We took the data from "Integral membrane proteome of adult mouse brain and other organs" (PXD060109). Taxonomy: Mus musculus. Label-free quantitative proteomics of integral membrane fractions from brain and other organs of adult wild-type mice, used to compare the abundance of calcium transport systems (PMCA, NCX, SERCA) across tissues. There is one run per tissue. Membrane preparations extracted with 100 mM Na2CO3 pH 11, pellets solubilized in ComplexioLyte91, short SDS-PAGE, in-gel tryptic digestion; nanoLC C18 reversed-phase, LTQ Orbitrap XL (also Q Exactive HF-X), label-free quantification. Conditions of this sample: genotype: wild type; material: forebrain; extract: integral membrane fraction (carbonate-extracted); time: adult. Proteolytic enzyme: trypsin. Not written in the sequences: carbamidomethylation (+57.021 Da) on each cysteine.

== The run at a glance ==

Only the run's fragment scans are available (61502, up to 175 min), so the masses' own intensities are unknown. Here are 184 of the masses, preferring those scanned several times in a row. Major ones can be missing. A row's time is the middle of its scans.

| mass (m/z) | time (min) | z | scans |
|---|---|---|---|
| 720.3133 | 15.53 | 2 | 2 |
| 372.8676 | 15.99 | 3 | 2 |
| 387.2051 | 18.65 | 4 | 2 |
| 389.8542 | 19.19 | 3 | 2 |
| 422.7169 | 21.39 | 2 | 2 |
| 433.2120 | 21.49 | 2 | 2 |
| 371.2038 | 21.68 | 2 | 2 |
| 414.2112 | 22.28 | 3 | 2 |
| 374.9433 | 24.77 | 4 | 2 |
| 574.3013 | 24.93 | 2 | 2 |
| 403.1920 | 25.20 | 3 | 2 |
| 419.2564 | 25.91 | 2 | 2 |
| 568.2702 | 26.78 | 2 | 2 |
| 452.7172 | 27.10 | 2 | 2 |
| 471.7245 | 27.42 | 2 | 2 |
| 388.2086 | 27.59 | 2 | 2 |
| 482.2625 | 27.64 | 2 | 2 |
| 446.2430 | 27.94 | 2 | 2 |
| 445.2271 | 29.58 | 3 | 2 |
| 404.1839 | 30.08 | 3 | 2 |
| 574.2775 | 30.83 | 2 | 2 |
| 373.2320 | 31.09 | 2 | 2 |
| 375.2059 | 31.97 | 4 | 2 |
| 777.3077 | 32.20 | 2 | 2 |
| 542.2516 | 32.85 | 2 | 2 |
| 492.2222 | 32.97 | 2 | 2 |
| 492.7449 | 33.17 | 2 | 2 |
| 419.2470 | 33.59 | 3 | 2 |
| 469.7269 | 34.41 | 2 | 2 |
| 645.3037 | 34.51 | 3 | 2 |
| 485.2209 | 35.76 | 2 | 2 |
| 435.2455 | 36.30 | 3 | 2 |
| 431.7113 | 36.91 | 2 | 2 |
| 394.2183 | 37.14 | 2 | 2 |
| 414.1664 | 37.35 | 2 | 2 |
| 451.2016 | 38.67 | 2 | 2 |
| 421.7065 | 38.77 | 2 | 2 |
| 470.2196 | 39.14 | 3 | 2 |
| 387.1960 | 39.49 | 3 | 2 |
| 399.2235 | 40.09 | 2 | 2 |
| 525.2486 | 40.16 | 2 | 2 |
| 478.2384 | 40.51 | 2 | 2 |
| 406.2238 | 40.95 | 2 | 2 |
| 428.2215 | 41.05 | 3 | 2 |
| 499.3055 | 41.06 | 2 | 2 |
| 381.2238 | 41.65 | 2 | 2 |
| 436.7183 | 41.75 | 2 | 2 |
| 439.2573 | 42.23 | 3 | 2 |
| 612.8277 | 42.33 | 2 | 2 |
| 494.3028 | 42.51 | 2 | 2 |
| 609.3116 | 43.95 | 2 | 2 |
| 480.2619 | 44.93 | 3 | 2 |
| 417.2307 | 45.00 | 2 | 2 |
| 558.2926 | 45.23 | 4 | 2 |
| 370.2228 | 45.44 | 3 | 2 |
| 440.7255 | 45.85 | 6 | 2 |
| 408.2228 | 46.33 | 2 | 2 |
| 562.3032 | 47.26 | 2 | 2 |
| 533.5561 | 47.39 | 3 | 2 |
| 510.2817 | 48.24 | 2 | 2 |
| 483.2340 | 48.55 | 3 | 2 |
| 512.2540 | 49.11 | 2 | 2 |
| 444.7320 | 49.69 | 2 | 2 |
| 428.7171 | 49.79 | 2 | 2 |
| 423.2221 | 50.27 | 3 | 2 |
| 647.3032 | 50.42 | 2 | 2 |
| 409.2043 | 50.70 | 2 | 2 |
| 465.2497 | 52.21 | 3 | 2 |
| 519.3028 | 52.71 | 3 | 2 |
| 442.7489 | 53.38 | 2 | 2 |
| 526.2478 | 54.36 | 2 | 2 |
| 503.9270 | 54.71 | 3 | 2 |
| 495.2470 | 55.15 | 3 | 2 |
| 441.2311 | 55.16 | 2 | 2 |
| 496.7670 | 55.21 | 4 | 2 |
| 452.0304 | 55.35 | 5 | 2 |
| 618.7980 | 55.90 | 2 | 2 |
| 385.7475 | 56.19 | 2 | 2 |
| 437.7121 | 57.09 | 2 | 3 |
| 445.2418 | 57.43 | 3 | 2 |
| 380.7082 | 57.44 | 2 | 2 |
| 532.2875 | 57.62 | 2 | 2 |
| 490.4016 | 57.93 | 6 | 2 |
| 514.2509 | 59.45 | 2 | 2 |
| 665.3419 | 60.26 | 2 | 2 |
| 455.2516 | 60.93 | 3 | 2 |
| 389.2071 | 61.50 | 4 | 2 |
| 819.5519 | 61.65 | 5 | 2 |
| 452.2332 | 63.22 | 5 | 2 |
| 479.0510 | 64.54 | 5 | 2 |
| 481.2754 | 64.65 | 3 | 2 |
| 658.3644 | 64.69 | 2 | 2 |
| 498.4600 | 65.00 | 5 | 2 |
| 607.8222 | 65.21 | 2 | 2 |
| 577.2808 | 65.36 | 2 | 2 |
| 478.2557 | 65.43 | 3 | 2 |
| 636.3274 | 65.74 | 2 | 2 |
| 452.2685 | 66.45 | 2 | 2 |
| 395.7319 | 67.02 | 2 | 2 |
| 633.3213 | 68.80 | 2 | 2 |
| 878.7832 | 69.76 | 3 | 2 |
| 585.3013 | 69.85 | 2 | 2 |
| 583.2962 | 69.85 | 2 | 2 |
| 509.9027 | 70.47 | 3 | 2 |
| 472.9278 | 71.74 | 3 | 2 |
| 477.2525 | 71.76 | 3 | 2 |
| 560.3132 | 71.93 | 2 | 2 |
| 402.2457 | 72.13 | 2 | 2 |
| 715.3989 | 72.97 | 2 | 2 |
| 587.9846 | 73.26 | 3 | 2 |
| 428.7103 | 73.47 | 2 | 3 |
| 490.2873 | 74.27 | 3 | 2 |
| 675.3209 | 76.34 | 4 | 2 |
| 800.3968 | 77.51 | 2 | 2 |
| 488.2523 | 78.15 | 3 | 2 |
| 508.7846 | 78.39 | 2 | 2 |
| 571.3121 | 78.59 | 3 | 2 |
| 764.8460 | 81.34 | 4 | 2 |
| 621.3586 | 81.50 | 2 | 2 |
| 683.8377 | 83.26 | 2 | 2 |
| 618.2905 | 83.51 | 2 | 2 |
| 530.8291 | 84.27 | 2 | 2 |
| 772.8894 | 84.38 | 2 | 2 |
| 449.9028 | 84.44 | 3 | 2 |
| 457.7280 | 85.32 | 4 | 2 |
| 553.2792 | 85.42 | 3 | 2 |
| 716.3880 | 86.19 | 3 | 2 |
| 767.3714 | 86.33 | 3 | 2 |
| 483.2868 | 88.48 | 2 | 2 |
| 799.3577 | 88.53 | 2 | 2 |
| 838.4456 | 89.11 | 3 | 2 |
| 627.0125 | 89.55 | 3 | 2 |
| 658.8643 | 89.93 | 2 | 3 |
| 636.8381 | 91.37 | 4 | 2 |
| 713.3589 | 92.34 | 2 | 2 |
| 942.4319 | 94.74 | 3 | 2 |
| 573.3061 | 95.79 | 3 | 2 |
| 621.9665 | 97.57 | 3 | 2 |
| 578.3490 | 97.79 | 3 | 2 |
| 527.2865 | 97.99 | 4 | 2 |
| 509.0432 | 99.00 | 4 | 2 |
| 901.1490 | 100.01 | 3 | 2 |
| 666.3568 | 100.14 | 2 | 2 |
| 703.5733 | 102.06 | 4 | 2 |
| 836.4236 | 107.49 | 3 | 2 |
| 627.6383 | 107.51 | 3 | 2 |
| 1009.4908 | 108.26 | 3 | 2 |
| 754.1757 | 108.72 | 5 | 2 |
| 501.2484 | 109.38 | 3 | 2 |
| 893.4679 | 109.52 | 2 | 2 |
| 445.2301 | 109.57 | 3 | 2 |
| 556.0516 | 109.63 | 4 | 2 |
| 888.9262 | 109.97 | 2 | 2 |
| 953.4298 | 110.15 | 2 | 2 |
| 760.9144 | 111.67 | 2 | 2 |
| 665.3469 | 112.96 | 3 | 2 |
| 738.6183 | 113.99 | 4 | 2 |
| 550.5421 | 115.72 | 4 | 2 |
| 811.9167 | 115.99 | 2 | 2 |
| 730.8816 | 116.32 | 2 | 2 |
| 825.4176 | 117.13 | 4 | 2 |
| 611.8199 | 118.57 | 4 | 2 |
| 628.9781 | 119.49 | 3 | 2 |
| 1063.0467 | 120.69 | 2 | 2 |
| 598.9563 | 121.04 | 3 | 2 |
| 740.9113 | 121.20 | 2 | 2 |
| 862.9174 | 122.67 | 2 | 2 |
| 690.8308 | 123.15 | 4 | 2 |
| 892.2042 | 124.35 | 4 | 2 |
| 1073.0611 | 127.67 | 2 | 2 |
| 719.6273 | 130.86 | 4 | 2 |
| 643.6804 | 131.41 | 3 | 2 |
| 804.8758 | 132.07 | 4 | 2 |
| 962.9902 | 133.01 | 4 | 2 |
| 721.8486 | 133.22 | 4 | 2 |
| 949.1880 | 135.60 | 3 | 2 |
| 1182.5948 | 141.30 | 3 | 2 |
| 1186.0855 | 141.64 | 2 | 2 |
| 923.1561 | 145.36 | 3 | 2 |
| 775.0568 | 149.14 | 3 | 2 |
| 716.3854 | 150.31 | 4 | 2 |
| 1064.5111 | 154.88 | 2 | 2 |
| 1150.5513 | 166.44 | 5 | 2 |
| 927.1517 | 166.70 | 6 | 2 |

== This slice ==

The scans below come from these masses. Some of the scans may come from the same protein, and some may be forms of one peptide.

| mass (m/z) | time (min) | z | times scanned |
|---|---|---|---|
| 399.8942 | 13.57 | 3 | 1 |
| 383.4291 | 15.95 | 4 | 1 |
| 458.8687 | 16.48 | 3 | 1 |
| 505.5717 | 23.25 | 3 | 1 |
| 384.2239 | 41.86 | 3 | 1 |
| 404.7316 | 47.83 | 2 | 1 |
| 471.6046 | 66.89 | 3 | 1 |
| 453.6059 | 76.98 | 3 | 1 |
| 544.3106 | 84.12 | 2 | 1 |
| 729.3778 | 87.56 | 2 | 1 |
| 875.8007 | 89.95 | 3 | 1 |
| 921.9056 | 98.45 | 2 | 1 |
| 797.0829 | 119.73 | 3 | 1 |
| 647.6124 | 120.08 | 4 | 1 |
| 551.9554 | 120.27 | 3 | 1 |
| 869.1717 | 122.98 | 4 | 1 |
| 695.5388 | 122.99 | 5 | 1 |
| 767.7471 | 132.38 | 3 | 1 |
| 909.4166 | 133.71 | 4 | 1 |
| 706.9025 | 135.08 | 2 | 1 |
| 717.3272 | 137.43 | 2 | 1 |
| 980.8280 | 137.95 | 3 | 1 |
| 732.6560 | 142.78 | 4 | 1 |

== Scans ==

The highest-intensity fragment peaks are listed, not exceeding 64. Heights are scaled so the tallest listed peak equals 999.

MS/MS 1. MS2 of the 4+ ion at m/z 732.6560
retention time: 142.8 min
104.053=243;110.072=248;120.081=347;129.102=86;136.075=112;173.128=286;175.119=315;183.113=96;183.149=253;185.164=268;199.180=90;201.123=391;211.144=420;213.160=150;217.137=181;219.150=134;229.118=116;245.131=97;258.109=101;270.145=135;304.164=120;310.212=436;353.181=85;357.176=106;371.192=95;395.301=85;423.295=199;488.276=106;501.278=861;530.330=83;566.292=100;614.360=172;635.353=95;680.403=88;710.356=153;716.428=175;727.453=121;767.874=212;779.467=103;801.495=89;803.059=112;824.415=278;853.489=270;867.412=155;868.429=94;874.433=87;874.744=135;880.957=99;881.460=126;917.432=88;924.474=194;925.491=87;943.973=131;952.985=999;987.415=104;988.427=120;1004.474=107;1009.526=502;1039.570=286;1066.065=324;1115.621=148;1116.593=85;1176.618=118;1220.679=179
ID: LSSTVPLVILGSLLDDQHWHSVLLER (confident, 99%)
Protein: Contactin-associated protein like 5-1 (Cntnap5a, Q0V8T9)
Identified fragments: 175.119 (y1), 304.164 (y2), 530.330 (y4), 716.428 (y6), 853.489 (y7), 1039.570 (y8), 1176.618 (y9), 710.356 (y11^2), 767.874 (y12^2), 824.415 (y13^2), 880.957 (y14^2), 924.474 (y15^2), 952.985 (y16^2), 1009.526 (y17^2), 1066.065 (y18^2), 1220.679 (y21^2), 201.123 (b2), 488.276 (b5), 943.973 (y16-H2O^2), 183.113 (b2-H2O), 270.145 (b3-H2O), 371.192 (b4-H2O), 680.403 (b7-H2O), 779.467 (b8-H2O), 173.128 (a2), 183.149 (PL-CO internal), 185.164 (LV-CO internal), 211.144 (PL internal), 213.160 (LV internal), 229.118 (LD internal), 310.212 (VPL internal), 423.295 (PLVI internal), 110.072 (imm H), 881.460 (y14^2 iso1)

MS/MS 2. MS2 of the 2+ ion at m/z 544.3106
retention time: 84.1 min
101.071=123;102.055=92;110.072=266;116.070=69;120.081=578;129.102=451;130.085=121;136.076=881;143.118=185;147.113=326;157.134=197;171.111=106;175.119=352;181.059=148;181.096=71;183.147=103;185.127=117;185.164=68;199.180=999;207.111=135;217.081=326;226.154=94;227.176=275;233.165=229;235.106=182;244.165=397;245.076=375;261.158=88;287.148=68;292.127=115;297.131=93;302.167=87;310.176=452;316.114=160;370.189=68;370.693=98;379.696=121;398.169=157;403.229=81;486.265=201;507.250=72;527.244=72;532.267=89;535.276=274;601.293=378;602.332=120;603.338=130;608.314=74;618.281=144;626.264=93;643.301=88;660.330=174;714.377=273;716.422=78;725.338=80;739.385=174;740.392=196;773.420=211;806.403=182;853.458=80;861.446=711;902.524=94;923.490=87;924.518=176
ID: LIFIDNQPK (confident, 99%)
Protein: Contactin-associated protein like 5-1 (Cntnap5a, Q0V8T9) (or a close relative)
Identified fragments: 147.113 (y1), 244.165 (y2), 486.265 (y4), 601.293 (y5), 714.377 (y6), 861.446 (y7), 227.176 (b2), 129.102 (y1-H2O), 130.085 (y1-NH3), 226.154 (y2-H2O), 923.490 (b8-H2O), 199.180 (a2), 101.071 (imm Q), 120.081 (imm F)

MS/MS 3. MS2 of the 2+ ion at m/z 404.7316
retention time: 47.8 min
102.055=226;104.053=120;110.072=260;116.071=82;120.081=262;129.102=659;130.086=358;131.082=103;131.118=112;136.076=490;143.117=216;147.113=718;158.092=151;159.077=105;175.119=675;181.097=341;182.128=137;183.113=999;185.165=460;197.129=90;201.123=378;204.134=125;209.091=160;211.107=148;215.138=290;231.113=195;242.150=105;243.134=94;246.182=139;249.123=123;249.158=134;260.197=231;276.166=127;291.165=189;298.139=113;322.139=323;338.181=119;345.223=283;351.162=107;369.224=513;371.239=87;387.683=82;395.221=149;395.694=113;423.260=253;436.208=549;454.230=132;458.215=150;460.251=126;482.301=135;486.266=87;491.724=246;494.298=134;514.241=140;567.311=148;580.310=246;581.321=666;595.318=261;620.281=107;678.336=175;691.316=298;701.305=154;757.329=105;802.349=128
ID: IQIYSGK (confident, 98%)
Protein: Contactin-associated protein like 5-1 (Cntnap5a, Q0V8T9)
Identified fragments: 147.113 (y1), 204.134 (y2), 291.165 (y3), 454.230 (y4), 567.311 (y5), 242.150 (b2), 129.102 (y1-H2O), 130.086 (y1-NH3), 136.076 (imm Y)

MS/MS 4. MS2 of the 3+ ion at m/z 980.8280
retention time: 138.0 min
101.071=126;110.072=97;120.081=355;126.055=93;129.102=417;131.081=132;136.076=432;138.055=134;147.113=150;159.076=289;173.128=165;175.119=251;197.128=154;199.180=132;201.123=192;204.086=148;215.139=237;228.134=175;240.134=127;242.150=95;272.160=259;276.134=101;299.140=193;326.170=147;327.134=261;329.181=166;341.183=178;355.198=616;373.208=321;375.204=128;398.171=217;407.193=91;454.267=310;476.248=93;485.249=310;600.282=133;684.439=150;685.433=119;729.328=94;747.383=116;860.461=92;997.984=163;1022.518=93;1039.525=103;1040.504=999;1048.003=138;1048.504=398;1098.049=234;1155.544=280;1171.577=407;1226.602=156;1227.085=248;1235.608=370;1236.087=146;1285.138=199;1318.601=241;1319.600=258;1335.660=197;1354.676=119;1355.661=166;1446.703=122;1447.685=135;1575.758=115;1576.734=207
ID: SALTVQFVTGTFIEKYDPTIEDFYR (confident, 99%)
Protein: Ras-related protein Rap-2a (Rap2a, Q80ZJ1) (or a close relative)
Identified fragments: 175.119 (y1), 485.249 (y3), 600.282 (y4), 729.328 (y5), 1040.504 (y8), 1155.544 (y9), 1318.601 (y10), 1446.703 (y11), 1575.758 (y12), 1048.003 (y17^2), 159.076 (b2), 272.160 (b3), 373.208 (b4), 1226.602 (y20-NH3^2), 355.198 (b4-H2O), 454.267 (b5-H2O), 1235.608 (b12-NH3), 1098.049 (b20-NH3^2), 131.081 (a2), 173.128 (TV-CO internal), 197.128 (LT-H2O internal), 201.123 (TV internal), 215.139 (LT internal), 228.134 (VQ internal), 276.134 (QF internal), 329.181 (TVQ internal), 375.204 (VQF internal), 407.193 (KYD internal), 476.248 (TVQF internal), 101.071 (imm Q), 120.081 (imm F), 136.076 (imm Y), 1319.600 (y10 iso1)

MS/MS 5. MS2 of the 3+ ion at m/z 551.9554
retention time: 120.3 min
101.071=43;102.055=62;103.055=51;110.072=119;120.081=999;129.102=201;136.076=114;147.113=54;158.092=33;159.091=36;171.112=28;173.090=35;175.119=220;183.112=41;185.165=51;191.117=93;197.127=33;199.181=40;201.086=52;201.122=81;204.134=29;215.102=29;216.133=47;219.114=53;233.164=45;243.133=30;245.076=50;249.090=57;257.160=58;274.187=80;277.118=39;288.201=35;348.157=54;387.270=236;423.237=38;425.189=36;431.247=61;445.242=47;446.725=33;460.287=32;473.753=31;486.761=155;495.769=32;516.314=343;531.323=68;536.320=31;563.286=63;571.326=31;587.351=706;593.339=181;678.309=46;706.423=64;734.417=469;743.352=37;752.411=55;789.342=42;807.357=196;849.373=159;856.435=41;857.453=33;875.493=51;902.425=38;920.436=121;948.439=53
ID: SKTM(+15.99)VDELFAEIVR (confident, 99%)
Protein: Ras-related protein Rap-2a (Rap2a, Q80ZJ1)
Identified fragments: 175.119 (y1), 274.187 (y2), 387.270 (y3), 516.314 (y4), 587.351 (y5), 734.417 (y6), 216.133 (b2), 563.286 (b5), 678.309 (b6), 807.357 (b7), 920.436 (b8), 158.092 (y1-NH3), 257.160 (y2-NH3), 743.352 (b7-CH4SO), 789.342 (b7-H2O), 856.435 (b8-CH4SO), 902.425 (b8-H2O), 173.090 (AE-CO internal), 191.117 (FA-CO internal), 201.086 (AE internal), 215.102 (VD internal), 219.114 (FA internal), 243.133 (EL internal), 245.076 (DE internal), 249.090 (TM(+15.99) internal), 348.157 (TM(+15.99)V internal), 102.055 (imm E), 120.081 (imm F)

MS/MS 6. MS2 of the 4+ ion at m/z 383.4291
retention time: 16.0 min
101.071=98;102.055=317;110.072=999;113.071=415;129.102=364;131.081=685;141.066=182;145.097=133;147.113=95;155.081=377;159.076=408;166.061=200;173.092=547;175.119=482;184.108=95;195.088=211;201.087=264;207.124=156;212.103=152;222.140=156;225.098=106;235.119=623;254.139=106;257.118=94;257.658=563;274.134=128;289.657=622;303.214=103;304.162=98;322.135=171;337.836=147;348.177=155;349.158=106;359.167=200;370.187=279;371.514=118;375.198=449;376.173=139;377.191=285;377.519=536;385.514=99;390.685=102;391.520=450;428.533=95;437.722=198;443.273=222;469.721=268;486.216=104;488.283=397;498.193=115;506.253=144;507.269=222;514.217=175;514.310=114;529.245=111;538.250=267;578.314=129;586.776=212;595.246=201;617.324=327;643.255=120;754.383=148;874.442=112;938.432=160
ID: GTAEPHSASDAGM(+15.99)KR (confident, 99%)
Protein: Lysophosphatidylserine lipase ABHD12 (Abhd12, Q99LR1)
Identified fragments: 175.119 (y1), 303.214 (y2), 507.269 (y4), 254.139 (y4^2), 578.314 (y5), 289.657 (y5^2), 390.685 (y7^2), 938.432 (y9), 469.721 (y9^2), 538.250 (y10^2), 359.167 (y10^3), 586.776 (y11^2), 391.520 (y11^3), 159.076 (b2), 376.173 (b8^2), 443.273 (y4-CH4SO), 222.140 (y4-CH4SO^2), 514.310 (y5-CH4SO), 257.658 (y5-CH4SO^2), 874.442 (y9-CH4SO), 437.722 (y9-CH4SO^2), 506.253 (y10-CH4SO^2), 529.245 (y10-H2O^2), 141.066 (b2-H2O), 212.103 (b3-H2O), 131.081 (a2), 595.246 (PHSASD internal), 102.055 (imm E), 110.072 (imm H)

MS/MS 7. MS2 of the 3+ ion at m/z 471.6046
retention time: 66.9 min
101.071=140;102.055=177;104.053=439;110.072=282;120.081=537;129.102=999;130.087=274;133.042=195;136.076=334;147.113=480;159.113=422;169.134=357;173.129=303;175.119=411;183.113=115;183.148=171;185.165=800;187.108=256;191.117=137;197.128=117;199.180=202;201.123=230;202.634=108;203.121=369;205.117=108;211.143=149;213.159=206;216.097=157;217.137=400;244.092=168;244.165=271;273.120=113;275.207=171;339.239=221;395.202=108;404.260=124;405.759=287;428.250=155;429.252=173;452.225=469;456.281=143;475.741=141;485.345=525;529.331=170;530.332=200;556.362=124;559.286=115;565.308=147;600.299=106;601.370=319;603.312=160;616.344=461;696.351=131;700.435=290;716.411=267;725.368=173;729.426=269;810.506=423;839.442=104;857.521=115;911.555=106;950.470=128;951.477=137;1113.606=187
ID: ISVSDTPEVPIKK (confident, 99%)
Protein: Dual specificity protein phosphatase 15 (Dusp15, Q8R4V2)
Identified fragments: 147.113 (y1), 275.207 (y2), 485.345 (y4), 810.506 (y7), 405.759 (y7^2), 911.555 (y8), 456.281 (y8^2), 1113.606 (y10), 201.123 (b2), 129.102 (y1-H2O), 130.087 (y1-NH3), 183.113 (b2-H2O), 173.129 (a2), 339.239 (PIK internal), 102.055 (imm E)

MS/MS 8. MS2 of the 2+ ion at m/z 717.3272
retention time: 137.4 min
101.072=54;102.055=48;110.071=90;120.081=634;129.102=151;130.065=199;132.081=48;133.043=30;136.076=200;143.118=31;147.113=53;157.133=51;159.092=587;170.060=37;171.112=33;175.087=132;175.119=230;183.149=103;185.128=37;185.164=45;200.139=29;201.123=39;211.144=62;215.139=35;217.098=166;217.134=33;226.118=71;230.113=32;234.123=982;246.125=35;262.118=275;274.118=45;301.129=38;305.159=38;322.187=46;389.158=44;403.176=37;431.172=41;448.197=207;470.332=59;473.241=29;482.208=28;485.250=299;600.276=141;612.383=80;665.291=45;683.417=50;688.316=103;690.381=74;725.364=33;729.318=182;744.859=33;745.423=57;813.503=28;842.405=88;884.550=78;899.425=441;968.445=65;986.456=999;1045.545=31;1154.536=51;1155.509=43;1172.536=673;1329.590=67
ID: NFWSGLEDYFR (confident, 99%)
Protein: Protein Aster-B (Gramd1b, Q80TI0)
Identified fragments: 175.119 (y1), 322.187 (y2), 485.250 (y3), 600.276 (y4), 729.318 (y5), 842.405 (y6), 899.425 (y7), 986.456 (y8), 1172.536 (y9), 262.118 (b2), 448.197 (b3), 305.159 (y2-NH3), 968.445 (y8-H2O), 1155.509 (y9-NH3), 431.172 (b3-NH3), 234.123 (a2), 143.118 (GL-CO internal), 171.112 (GL internal), 246.125 (WS-CO internal), 274.118 (WS internal), 102.055 (imm E), 120.081 (imm F), 136.076 (imm Y), 159.092 (imm W)

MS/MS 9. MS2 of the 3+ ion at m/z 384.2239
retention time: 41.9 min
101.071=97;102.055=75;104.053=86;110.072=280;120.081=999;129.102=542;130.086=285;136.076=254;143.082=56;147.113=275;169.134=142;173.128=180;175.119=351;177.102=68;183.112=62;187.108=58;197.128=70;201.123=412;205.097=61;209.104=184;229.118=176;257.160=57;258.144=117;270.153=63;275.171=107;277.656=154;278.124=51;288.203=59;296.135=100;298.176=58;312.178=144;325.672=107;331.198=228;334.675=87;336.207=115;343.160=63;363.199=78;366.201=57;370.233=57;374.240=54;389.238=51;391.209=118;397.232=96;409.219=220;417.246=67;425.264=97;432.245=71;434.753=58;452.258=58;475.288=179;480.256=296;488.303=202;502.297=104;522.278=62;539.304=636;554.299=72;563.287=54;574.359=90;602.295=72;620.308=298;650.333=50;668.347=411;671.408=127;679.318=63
ID: HASIAPVTVQK (confident, 99%)
Protein: Contactin-associated protein like 5-1 (Cntnap5a, Q0V8T9)
Identified fragments: 147.113 (y1), 275.171 (y2), 374.240 (y3), 475.288 (y4), 574.359 (y5), 671.408 (y6), 336.207 (y6^2), 209.104 (b2), 296.135 (b3), 409.219 (b4), 480.256 (b5), 129.102 (y1-H2O), 130.086 (y1-NH3), 257.160 (y2-H2O), 258.144 (y2-NH3), 278.124 (b3-H2O), 391.209 (b4-H2O), 452.258 (a5), 298.176 (PVT internal), 101.071 (imm Q), 110.072 (imm H)
Probable second peptide in the scan: FGMTPSK, 2+, precursor 384.19. Ions: 205.097 (b2), 331.198 (y3), 432.245 (y4), 563.287 (y5), 620.308 (y6)

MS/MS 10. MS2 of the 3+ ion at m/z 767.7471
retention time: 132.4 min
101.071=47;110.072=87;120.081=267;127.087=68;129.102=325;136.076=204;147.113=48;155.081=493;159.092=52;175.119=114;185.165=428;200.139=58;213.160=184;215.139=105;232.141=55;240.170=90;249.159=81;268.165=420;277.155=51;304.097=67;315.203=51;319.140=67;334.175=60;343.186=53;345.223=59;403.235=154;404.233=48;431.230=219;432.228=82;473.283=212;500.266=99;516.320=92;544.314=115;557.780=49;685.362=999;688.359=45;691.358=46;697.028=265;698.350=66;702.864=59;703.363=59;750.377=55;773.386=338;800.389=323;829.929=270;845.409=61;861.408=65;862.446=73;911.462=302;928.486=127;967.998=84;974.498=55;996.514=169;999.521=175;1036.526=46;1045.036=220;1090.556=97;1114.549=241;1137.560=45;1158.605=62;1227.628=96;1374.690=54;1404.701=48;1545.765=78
ID: VLPGLYLGNFIDAKDPDQLGR (confident, 99%)
Protein: Dual specificity protein phosphatase 15 (Dusp15, Q8R4V2)
Identified fragments: 175.119 (y1), 232.141 (y2), 345.223 (y3), 473.283 (y4), 685.362 (y6), 343.186 (y6^2), 800.389 (y7), 928.486 (y8), 999.521 (y9), 500.266 (y9^2), 1114.549 (y10), 557.780 (y10^2), 1227.628 (y11), 1374.690 (y12), 1545.765 (y14), 773.386 (y14^2), 829.929 (y15^2), 911.462 (y16^2), 967.998 (y17^2), 996.514 (y18^2), 1045.036 (y19^2), 697.028 (y19^3), 213.160 (b2), 1036.526 (y19-NH3^2), 185.165 (a2), 127.087 (PG-CO internal), 155.081 (PG internal), 200.139 (AK internal), 249.159 (LY-CO internal), 268.165 (LPG internal), 277.155 (LY internal), 319.140 (GNF internal), 334.175 (GLY internal), 431.230 (PGLY internal), 432.228 (LGNF internal), 544.314 (PGLYL internal), 101.071 (imm Q), 120.081 (imm F), 136.076 (imm Y)

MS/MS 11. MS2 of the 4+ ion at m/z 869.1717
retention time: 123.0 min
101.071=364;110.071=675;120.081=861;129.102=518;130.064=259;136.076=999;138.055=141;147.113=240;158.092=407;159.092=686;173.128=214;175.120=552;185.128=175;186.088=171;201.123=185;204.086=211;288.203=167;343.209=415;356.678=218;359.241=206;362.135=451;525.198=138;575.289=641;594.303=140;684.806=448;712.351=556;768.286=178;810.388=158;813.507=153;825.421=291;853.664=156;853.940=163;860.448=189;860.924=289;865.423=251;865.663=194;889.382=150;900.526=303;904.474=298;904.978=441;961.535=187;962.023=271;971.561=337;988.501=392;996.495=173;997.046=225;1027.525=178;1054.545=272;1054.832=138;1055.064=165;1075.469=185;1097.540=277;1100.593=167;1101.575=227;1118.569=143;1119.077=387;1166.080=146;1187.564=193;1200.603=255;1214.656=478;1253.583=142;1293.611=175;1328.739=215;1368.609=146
ID: NAQGKDQM(+15.99)WYEDALASNHAIILYLHGNAGTR (fairly confident, 90%)
Protein: Lysophosphatidylserine lipase ABHD12 (Abhd12, Q99LR1)
Identified fragments: 175.120 (y1), 575.289 (y6), 712.351 (y7), 356.678 (y7^2), 825.421 (y8), 988.501 (y9), 1101.575 (y10), 1214.656 (y11), 904.474 (y17^2), 1118.569 (y21^2), 186.088 (b2), 889.382 (b8), 1075.469 (b9), 860.448 (y16-NH3^2), 158.092 (a2), 101.071 (imm Q), 110.071 (imm H), 136.076 (imm Y), 159.092 (imm W), 904.978 (y17^2 iso1)

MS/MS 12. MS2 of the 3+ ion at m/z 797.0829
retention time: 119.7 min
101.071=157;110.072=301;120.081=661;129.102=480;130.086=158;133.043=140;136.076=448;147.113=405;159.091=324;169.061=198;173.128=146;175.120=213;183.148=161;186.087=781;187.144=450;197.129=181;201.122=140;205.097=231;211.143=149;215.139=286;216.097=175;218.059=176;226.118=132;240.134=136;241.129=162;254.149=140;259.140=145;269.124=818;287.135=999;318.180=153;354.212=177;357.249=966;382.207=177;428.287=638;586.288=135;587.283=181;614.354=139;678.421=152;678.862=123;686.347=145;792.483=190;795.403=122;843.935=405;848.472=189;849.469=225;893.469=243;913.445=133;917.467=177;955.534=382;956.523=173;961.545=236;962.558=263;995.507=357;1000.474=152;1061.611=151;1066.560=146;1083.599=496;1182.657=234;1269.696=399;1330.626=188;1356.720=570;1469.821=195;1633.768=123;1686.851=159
ID: ANTLGFVGCLSSVQYNHIAPLK (confident, 99%)
Protein: Contactin-associated protein like 5-1 (Cntnap5a, Q0V8T9) (or a close relative)
Identified fragments: 147.113 (y1), 357.249 (y3), 428.287 (y4), 678.421 (y6), 792.483 (y7), 955.534 (y8), 1083.599 (y9), 1182.657 (y10), 1269.696 (y11), 1356.720 (y12), 678.862 (y12^2), 1469.821 (y13), 1686.851 (y15), 843.935 (y15^2), 893.469 (y16^2), 995.507 (y18^2), 186.087 (b2), 287.135 (b3), 129.102 (y1-H2O), 130.086 (y1-NH3), 1066.560 (y9-NH3), 169.061 (b2-NH3), 269.124 (b3-H2O), 382.207 (b4-H2O), 586.288 (b6-H2O), 587.283 (b6-NH3), 686.347 (b7-NH3), 259.140 (a3), 173.128 (LS-CO internal), 183.148 (PL-CO internal), 187.144 (TL-CO internal), 197.129 (TL-H2O internal), 201.122 (LS internal), 205.097 (GF internal), 211.143 (PL internal), 215.139 (TL internal), 216.097 (NT internal), 218.059 (GC internal), 318.180 (LGF internal), 101.071 (imm Q), 110.072 (imm H), 120.081 (imm F), 133.043 (imm C(cam)), 136.076 (imm Y)

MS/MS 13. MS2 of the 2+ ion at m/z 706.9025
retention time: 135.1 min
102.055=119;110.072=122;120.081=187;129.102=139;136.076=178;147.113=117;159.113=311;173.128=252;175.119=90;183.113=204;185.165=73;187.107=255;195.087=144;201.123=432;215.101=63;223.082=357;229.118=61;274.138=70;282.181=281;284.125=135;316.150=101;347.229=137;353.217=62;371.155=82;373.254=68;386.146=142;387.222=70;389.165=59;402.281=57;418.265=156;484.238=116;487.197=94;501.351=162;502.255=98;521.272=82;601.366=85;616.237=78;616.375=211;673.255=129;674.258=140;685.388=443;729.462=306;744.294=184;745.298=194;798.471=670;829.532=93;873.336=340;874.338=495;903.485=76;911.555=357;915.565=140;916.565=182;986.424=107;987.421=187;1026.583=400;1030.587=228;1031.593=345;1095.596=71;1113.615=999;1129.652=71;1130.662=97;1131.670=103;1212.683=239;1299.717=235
Same neutral mass as scan 7, at another charge, but 68 min later. Recurring here: that scan's b2, y1, y8 and y10.
ID: ISVSDTPEVPIKK (confident, 99%)
Protein: Dual specificity protein phosphatase 15 (Dusp15, Q8R4V2)
Identified fragments: 147.113 (y1), 911.555 (y8), 1026.583 (y9), 1113.615 (y10), 1212.683 (y11), 1299.717 (y12), 201.123 (b2), 387.222 (b4), 502.255 (b5), 129.102 (y1-H2O), 1095.596 (y10-H2O), 183.113 (b2-H2O), 282.181 (b3-H2O), 484.238 (b5-H2O), 173.128 (a2), 274.138 (SVS internal), 389.165 (SVSD internal), 102.055 (imm E)

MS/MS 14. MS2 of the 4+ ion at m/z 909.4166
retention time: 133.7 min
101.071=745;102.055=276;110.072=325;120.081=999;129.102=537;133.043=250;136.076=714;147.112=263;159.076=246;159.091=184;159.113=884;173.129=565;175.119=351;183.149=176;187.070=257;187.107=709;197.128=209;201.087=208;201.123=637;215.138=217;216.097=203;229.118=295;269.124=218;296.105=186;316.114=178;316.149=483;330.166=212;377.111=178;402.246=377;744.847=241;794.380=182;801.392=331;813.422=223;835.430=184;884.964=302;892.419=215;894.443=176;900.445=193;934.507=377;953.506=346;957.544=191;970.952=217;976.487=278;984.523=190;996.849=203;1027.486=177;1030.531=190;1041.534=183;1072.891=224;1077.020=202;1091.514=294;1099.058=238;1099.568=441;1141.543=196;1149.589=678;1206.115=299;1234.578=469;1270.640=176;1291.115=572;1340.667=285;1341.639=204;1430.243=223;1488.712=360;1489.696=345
ID: ASQESECYVIDAEVLTHDVPYHDYFYTINR (confident, 99%)
Protein: Protein Aster-B (Gramd1b, Q80TI0)
Identified fragments: 175.119 (y1), 402.246 (y3), 813.422 (y6), 976.487 (y7), 1091.514 (y8), 744.847 (y11^2), 794.380 (y12^2), 970.952 (y15^2), 1027.486 (y16^2), 1077.020 (y17^2), 1141.543 (y18^2), 1234.578 (y20^2), 1291.115 (y21^2), 1340.667 (y22^2), 159.076 (b2), 269.124 (b3-H2O), 316.114 (DAE internal), 377.111 (SEC internal), 101.071 (imm Q), 102.055 (imm E), 110.072 (imm H), 120.081 (imm F), 133.043 (imm C(cam)), 136.076 (imm Y)

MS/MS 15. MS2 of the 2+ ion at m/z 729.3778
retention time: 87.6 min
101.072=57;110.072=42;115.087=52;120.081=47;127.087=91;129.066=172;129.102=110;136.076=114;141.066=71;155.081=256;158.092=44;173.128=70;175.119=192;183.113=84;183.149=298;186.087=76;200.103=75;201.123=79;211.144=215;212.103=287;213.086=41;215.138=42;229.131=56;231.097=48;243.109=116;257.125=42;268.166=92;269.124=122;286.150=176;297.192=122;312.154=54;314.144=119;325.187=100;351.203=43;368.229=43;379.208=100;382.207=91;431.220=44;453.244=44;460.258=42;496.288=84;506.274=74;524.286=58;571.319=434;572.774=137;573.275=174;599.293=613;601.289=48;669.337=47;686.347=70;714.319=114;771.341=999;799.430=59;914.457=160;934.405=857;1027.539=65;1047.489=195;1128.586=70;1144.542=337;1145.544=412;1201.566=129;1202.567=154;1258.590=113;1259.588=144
ID: VTETLDLDPEVAR (confident, 99%)
Protein: Contactin-associated protein like 5-1 (Cntnap5a, Q0V8T9)
Identified fragments: 175.119 (y1), 571.319 (y5), 686.347 (y6), 799.430 (y7), 914.457 (y8), 1027.539 (y9), 1128.586 (y10), 201.123 (b2), 158.092 (y1-NH3), 229.131 (y2-NH3), 183.113 (b2-H2O), 312.154 (b3-H2O), 173.128 (a2)
Probable second peptide in the scan: AGAGGPLYGDGYGFR, 2+, precursor 729.34. Ions: 129.066 (b2), 200.103 (b3), 257.125 (b4), 314.144 (b5), 379.208 (y3), 524.286 (b7), 599.293 (y5), 714.319 (y6), 771.341 (y7), 934.405 (y8), 1047.489 (y9), 1144.542 (y10), 1201.566 (y11), 1258.590 (y12)

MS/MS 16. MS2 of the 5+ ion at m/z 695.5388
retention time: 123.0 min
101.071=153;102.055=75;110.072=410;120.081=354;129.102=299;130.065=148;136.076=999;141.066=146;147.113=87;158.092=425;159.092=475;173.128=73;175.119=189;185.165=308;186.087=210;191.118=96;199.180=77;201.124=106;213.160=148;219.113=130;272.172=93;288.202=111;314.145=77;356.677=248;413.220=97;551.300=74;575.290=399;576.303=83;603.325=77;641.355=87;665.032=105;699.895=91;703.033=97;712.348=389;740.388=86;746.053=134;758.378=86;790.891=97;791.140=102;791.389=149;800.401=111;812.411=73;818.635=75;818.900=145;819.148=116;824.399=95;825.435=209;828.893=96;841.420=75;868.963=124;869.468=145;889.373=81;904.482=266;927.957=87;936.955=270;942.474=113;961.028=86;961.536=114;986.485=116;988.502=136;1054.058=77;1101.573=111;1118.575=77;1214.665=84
Same neutral mass as scan 11, at another charge and at about the same time. Recurring here: scan 11's y7, y7^2, y8, y9, y10, y11, y17^2 and y21^2.
ID: NAQGKDQM(+15.99)WYEDALASNHAIILYLHGNAGTR (confident, 99%)
Protein: Lysophosphatidylserine lipase ABHD12 (Abhd12, Q99LR1)
Identified fragments: 175.119 (y1), 575.290 (y6), 712.348 (y7), 356.677 (y7^2), 825.435 (y8), 413.220 (y8^2), 988.502 (y9), 1101.573 (y10), 551.300 (y10^2), 1214.665 (y11), 699.895 (y13^2), 868.963 (y16^2), 904.482 (y17^2), 603.325 (y17^3), 961.028 (y18^2), 1054.058 (y20^2), 703.033 (y20^3), 1118.575 (y21^2), 746.053 (y21^3), 800.401 (y22^3), 186.087 (b2), 314.145 (b3), 889.373 (b8), 158.092 (a2), 101.071 (imm Q), 102.055 (imm E), 110.072 (imm H), 136.076 (imm Y), 159.092 (imm W), 869.468 (y16^2 iso1), 961.536 (y18^2 iso1)

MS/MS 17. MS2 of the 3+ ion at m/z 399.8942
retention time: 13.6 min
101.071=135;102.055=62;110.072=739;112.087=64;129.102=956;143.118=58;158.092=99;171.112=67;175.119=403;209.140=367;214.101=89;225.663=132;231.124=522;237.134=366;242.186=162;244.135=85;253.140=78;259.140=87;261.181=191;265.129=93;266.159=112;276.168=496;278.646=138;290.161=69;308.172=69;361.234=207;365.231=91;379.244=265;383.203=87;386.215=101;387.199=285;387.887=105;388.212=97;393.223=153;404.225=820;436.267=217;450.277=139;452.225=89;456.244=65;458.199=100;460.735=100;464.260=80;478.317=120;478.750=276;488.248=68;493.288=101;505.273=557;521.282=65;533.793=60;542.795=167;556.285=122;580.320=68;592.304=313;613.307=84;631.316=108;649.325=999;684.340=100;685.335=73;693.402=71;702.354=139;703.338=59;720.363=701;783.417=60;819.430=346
ID: IKHVAGSTQTR (confident, 99%)
Protein: Protein Aster-B (Gramd1b, Q80TI0)
Identified fragments: 175.119 (y1), 276.168 (y2), 404.225 (y3), 505.273 (y4), 253.140 (y4^2), 592.304 (y5), 649.325 (y6), 720.363 (y7), 819.430 (y8), 478.750 (y9^2), 542.795 (y10^2), 242.186 (b2), 379.244 (b3), 478.317 (b4), 693.402 (b7), 158.092 (y1-NH3), 259.140 (y2-NH3), 386.215 (y3-H2O), 387.199 (y3-NH3), 488.248 (y4-NH3), 244.135 (y4-H2O^2), 631.316 (y6-H2O), 702.354 (y7-H2O), 703.338 (y7-NH3), 533.793 (y10-H2O^2), 361.234 (b3-H2O), 143.118 (VA-CO internal), 171.112 (VA internal), 209.140 (HV-CO internal), 237.134 (HV internal), 266.159 (KH internal), 308.172 (HVA internal), 365.231 (KHV internal), 436.267 (KHVA internal), 101.071 (imm Q), 110.072 (imm H), 112.087 (imm R-NH3)

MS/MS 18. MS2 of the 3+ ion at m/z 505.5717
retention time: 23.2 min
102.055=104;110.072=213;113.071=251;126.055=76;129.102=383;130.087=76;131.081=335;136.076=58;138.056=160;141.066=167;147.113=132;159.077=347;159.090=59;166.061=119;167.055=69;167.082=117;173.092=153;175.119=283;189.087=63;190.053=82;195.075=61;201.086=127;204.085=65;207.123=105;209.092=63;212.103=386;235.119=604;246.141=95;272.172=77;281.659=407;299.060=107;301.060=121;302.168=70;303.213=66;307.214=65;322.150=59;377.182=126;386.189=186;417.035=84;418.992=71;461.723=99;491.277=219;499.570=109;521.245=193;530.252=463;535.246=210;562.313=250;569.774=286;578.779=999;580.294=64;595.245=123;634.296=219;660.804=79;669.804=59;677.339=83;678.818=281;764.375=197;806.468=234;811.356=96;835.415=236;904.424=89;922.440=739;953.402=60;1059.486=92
Compared with scan 6, this peptide measures about 15.99 Da lighter. The peaks in common include scan 6's b2, y1 and y2. Moved by the same mass, divided by the ion's charge: scan 6's y4 to 491.277, y4^2 to 246.141, y5 to 562.313, y5^2 to 281.659, y9 to 922.440.
ID: GTAEPHSASDAGMKR (confident, 99%)
Protein: Lysophosphatidylserine lipase ABHD12 (Abhd12, Q99LR1)
Identified fragments: 175.119 (y1), 303.213 (y2), 491.277 (y4), 246.141 (y4^2), 562.313 (y5), 281.659 (y5^2), 677.339 (y6), 764.375 (y7), 835.415 (y8), 922.440 (y9), 461.723 (y9^2), 530.252 (y10^2), 578.779 (y11^2), 678.818 (y13^2), 159.077 (b2), 953.402 (b10), 904.424 (y9-H2O), 521.245 (y10-H2O^2), 569.774 (y11-H2O^2), 634.296 (y12-H2O^2), 141.066 (b2-H2O), 212.103 (b3-H2O), 131.081 (a2), 499.570 (prec-H2O^3), 173.092 (TA internal), 201.086 (AE internal), 207.123 (PH-CO internal), 235.119 (PH internal), 322.150 (PHS internal), 595.245 (PHSASD internal), 102.055 (imm E), 110.072 (imm H)

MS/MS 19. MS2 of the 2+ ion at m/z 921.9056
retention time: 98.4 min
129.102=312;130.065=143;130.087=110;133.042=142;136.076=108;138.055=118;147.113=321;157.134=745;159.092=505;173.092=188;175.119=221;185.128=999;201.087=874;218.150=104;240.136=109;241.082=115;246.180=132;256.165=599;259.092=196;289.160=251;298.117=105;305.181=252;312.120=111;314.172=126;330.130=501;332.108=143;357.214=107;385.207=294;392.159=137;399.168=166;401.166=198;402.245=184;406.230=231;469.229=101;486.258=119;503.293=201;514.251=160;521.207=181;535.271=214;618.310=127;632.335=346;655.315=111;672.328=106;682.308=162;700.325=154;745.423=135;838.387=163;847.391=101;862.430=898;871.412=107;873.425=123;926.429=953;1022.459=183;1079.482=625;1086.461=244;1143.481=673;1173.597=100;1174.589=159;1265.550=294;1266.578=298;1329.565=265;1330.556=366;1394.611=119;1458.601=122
ID: ALAEEWGCPFM(+15.99)ETSAK (confident, 99%)
Protein: Ras-related protein Rap-2a (Rap2a, Q80ZJ1)
Identified fragments: 147.113 (y1), 218.150 (y2), 305.181 (y3), 406.230 (y4), 535.271 (y5), 682.308 (y6), 926.429 (y8), 1086.461 (y9), 1143.481 (y10), 1329.565 (y11), 1458.601 (y12), 185.128 (b2), 256.165 (b3), 385.207 (b4), 514.251 (b5), 700.325 (b6), 129.102 (y1-H2O), 130.087 (y1-NH3), 618.310 (y6-CH4SO), 862.430 (y8-CH4SO), 1022.459 (y9-CH4SO), 1079.482 (y10-CH4SO), 1394.611 (y12-CH4SO), 157.134 (a2), 357.214 (a4), 486.258 (a5), 173.092 (AE-CO internal), 201.087 (AE internal), 241.082 (EE-H2O internal), 259.092 (EE internal), 312.120 (AEE-H2O internal), 314.172 (LAE internal), 330.130 (AEE internal), 521.207 (PFM(+15.99)E internal), 133.042 (imm C(cam)), 159.092 (imm W)

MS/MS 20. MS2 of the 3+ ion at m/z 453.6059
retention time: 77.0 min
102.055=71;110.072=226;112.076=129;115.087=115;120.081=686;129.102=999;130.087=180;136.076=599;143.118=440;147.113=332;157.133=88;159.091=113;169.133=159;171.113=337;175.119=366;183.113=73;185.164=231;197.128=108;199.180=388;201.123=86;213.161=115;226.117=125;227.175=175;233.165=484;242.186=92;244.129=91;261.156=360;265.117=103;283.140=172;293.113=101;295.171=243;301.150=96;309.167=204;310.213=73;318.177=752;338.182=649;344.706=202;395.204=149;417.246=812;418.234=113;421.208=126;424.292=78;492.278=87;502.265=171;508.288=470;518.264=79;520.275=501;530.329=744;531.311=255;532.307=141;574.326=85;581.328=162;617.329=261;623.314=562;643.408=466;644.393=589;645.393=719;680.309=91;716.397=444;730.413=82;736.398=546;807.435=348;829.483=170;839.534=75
ID: YEKVPVILVGNK (confident, 99%)
Protein: Ras-related protein Rap-2a (Rap2a, Q80ZJ1)
Identified fragments: 147.113 (y1), 261.156 (y2), 318.177 (y3), 417.246 (y4), 530.329 (y5), 643.408 (y6), 839.534 (y8), 293.113 (b2), 421.208 (b3), 520.275 (b4), 617.329 (b5), 309.167 (b5^2), 716.397 (b6), 829.483 (b7), 129.102 (y1-H2O), 130.087 (y1-NH3), 244.129 (y2-NH3), 301.150 (y3-NH3), 502.265 (b4-H2O), 265.117 (a2), 492.278 (a4), 310.213 (PVI internal), 424.292 (KVPV internal), 102.055 (imm E), 136.076 (imm Y)
Probable second peptide in the scan: VAIDLGYR, 2+, precursor 453.76. Ions: 171.113 (b2), 175.119 (y1), 338.182 (y2), 395.204 (y3), 508.288 (y4), 623.314 (y5), 736.398 (y6), 807.435 (y7)

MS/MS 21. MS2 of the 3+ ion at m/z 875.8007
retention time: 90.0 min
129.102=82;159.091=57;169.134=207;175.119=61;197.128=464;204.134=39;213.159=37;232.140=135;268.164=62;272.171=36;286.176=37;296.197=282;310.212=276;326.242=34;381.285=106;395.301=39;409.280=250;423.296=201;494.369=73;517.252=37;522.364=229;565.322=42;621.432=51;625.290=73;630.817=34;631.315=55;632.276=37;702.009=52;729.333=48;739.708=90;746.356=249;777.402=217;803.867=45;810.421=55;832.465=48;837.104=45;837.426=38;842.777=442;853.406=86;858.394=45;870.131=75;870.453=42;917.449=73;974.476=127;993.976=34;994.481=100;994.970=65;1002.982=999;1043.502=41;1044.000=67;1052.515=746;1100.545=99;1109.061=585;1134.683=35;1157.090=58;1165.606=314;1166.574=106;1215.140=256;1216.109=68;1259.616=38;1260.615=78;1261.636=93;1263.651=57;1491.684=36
ID: VPVILVGNKVDLESEREVSSNEGR (confident, 99%)
Protein: Ras-related protein Rap-2a (Rap2a, Q80ZJ1)
Identified fragments: 175.119 (y1), 232.140 (y2), 517.252 (y9^2), 625.290 (y11^2), 746.356 (y13^2), 803.867 (y14^2), 853.406 (y15^2), 917.449 (y16^2), 974.476 (y17^2), 1002.982 (y18^2), 1052.515 (y19^2), 1109.061 (y20^2), 1165.606 (y21^2), 777.402 (y21^3), 1215.140 (y22^2), 810.421 (y22^3), 1263.651 (y23^2), 842.777 (y23^3), 197.128 (b2), 296.197 (b3), 409.280 (b4), 522.364 (b5), 621.432 (b6), 1134.683 (b11), 993.976 (y18-H2O^2), 1043.502 (y19-H2O^2), 1044.000 (y19-NH3^2), 1100.545 (y20-NH3^2), 1157.090 (y21-NH3^2), 169.134 (a2), 381.285 (a4), 494.369 (a5), 870.131 (prec-NH3^3), 213.159 (VI internal), 310.212 (PVI internal), 326.242 (VIL internal), 423.296 (PVIL internal)

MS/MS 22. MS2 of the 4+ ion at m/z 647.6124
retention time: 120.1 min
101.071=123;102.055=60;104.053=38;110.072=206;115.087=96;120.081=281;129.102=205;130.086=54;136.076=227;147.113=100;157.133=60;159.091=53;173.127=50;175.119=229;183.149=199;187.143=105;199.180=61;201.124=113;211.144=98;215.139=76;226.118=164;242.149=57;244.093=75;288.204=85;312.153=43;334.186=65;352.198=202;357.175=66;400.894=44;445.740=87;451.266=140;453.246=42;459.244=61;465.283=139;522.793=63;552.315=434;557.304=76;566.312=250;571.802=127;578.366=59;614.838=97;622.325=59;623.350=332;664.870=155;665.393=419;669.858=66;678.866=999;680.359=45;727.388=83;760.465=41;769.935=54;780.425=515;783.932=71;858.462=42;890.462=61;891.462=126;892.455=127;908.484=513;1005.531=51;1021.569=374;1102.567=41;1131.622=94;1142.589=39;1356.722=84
ID: ITHIISIHESPQPLLQDITYLR (confident, 99%)
Protein: Dual specificity protein phosphatase 15 (Dusp15, Q8R4V2)
Identified fragments: 175.119 (y1), 288.204 (y2), 451.266 (y3), 552.315 (y4), 780.425 (y6), 908.484 (y7), 1021.569 (y8), 1005.531 (y17^2), 215.139 (b2), 352.198 (b3), 465.283 (b4), 578.366 (b5), 665.393 (b6), 522.793 (b9^2), 1131.622 (b10), 566.312 (b10^2), 614.838 (b11^2), 1356.722 (b12), 678.866 (b12^2), 727.388 (b13^2), 783.932 (b14^2), 891.462 (y7-NH3), 445.740 (y7-H2O^2), 334.186 (b3-H2O), 760.465 (b7-H2O), 557.304 (b10-H2O^2), 669.858 (b12-H2O^2), 187.143 (a2), 173.127 (IS-CO internal), 183.149 (PL-CO internal), 201.124 (IS internal), 211.144 (PL internal), 226.118 (PQ internal), 242.149 (LQ internal), 244.093 (QD internal), 357.175 (LQD internal), 101.071 (imm Q), 102.055 (imm E), 110.072 (imm H), 136.076 (imm Y)

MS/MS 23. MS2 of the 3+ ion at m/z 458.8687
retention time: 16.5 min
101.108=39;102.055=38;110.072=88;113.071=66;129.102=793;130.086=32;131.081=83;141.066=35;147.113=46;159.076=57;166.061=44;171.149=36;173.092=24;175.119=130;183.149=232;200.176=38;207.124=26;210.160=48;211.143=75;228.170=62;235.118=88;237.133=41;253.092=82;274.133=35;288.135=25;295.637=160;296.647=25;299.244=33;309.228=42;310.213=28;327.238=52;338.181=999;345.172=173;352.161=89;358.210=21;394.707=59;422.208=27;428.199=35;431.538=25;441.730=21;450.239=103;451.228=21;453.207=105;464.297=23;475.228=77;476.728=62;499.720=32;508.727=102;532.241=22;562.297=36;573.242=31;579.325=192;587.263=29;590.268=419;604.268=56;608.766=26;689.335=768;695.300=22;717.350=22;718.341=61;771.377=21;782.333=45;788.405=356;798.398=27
Compared with scan 6, this peptide measures about 156.10 Da lighter. Recurring here: scan 6's b2. Shifted by that mass, divided by the ion's charge: scan 6's y2 to 147.113 (y1 here), y5 to 422.208 (y4 here), y9 to 782.333 (y8 here), y11^2 to 508.727 (y10^2 here).
ID: GTAEPHSASDAGM(+15.99)K (fairly confident, 90%)
Protein: Lysophosphatidylserine lipase ABHD12 (Abhd12, Q99LR1)
Identified fragments: 147.113 (y1), 422.208 (y4), 695.300 (y7), 782.333 (y8), 508.727 (y10^2), 573.242 (y11^2), 608.766 (y12^2), 159.076 (b2), 129.102 (y1-H2O), 130.086 (y1-NH3), 358.210 (y4-CH4SO), 476.728 (y10-CH4SO^2), 499.720 (y10-H2O^2), 141.066 (b2-H2O), 288.135 (b6-H2O^2), 131.081 (a2), 101.108 (imm K), 102.055 (imm E), 110.072 (imm H)
Probable second peptide in the scan: KVVHDYR, 2+, precursor 458.75. Ions: 175.119 (y1), 228.170 (b2), 327.238 (b3), 338.181 (y2), 453.207 (y3), 464.297 (b4), 579.325 (b5), 590.268 (y4), 689.335 (y5), 788.405 (y6)

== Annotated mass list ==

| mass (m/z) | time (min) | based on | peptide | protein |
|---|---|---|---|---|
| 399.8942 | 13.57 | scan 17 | IKHVAGSTQTR | Gramd1b |
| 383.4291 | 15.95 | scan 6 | GTAEPHSASDAGM(+15.99)KR | Abhd12 |
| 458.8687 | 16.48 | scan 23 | GTAEPHSASDAGM(+15.99)K | Abhd12 |
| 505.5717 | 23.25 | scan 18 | GTAEPHSASDAGMKR | Abhd12 |
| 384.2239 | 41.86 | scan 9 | HASIAPVTVQK | Cntnap5a |
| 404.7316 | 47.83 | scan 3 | IQIYSGK | Cntnap5a |
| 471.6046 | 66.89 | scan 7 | ISVSDTPEVPIKK | Dusp15 |
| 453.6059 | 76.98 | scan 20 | YEKVPVILVGNK | Rap2a |
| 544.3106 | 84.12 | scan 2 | LIFIDNQPK | Cntnap5a (or a close relative) |
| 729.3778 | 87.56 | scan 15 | VTETLDLDPEVAR | Cntnap5a |
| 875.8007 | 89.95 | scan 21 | VPVILVGNKVDLESEREVSSNEGR | Rap2a |
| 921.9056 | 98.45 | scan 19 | ALAEEWGCPFM(+15.99)ETSAK | Rap2a |
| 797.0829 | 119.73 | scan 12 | ANTLGFVGCLSSVQYNHIAPLK | Cntnap5a (or a close relative) |
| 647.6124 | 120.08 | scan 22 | ITHIISIHESPQPLLQDITYLR | Dusp15 |
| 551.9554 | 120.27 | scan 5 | SKTM(+15.99)VDELFAEIVR | Rap2a |
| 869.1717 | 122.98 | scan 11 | NAQGKDQM(+15.99)WYEDALASNHAIILYLHGNAGTR | Abhd12 |
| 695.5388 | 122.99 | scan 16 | NAQGKDQM(+15.99)WYEDALASNHAIILYLHGNAGTR | Abhd12 |
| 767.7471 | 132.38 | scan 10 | VLPGLYLGNFIDAKDPDQLGR | Dusp15 |
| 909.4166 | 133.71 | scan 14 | ASQESECYVIDAEVLTHDVPYHDYFYTINR | Gramd1b |
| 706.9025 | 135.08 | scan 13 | ISVSDTPEVPIKK | Dusp15 |
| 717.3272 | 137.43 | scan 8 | NFWSGLEDYFR | Gramd1b |
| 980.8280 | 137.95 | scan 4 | SALTVQFVTGTFIEKYDPTIEDFYR | Rap2a (or a close relative) |
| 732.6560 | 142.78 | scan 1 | LSSTVPLVILGSLLDDQHWHSVLLER | Cntnap5a |

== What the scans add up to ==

- Scans 1, 2, 3, 9, 12 and 15: 6 peptides of Contactin-associated protein like 5-1 (Cntnap5a, Q0V8T9). These scans cover residues 251-276, 480-486, 515-523, 1142-1176 and 1181-1191 of its 1304 residues. 2 of the peptides could also come from a close relative.
- Scans 4, 5, 19, 20 and 21: 5 peptides of Ras-related protein Rap-2a (Rap2a, Q80ZJ1). These scans cover residues 17-41 and 106-162 of its 183 residues. 1 of the peptides could also come from a close relative.
- Scans 6, 11, 16, 18 and 23: 3 peptides of Lysophosphatidylserine lipase ABHD12 (Abhd12, Q99LR1). These scans cover residues 46-60 and 151-181 of its 398 residues.
- Scans 7, 10, 13 and 22: 3 peptides of Dual specificity protein phosphatase 15 (Dusp15, Q8R4V2). These scans cover residues 8-28 and 31-65 of its 235 residues.
- Scans 8, 14 and 17: 3 peptides of Protein Aster-B (Gramd1b, Q80TI0). These scans cover residues 454-483, 519-529 and 595-605 of its 738 residues.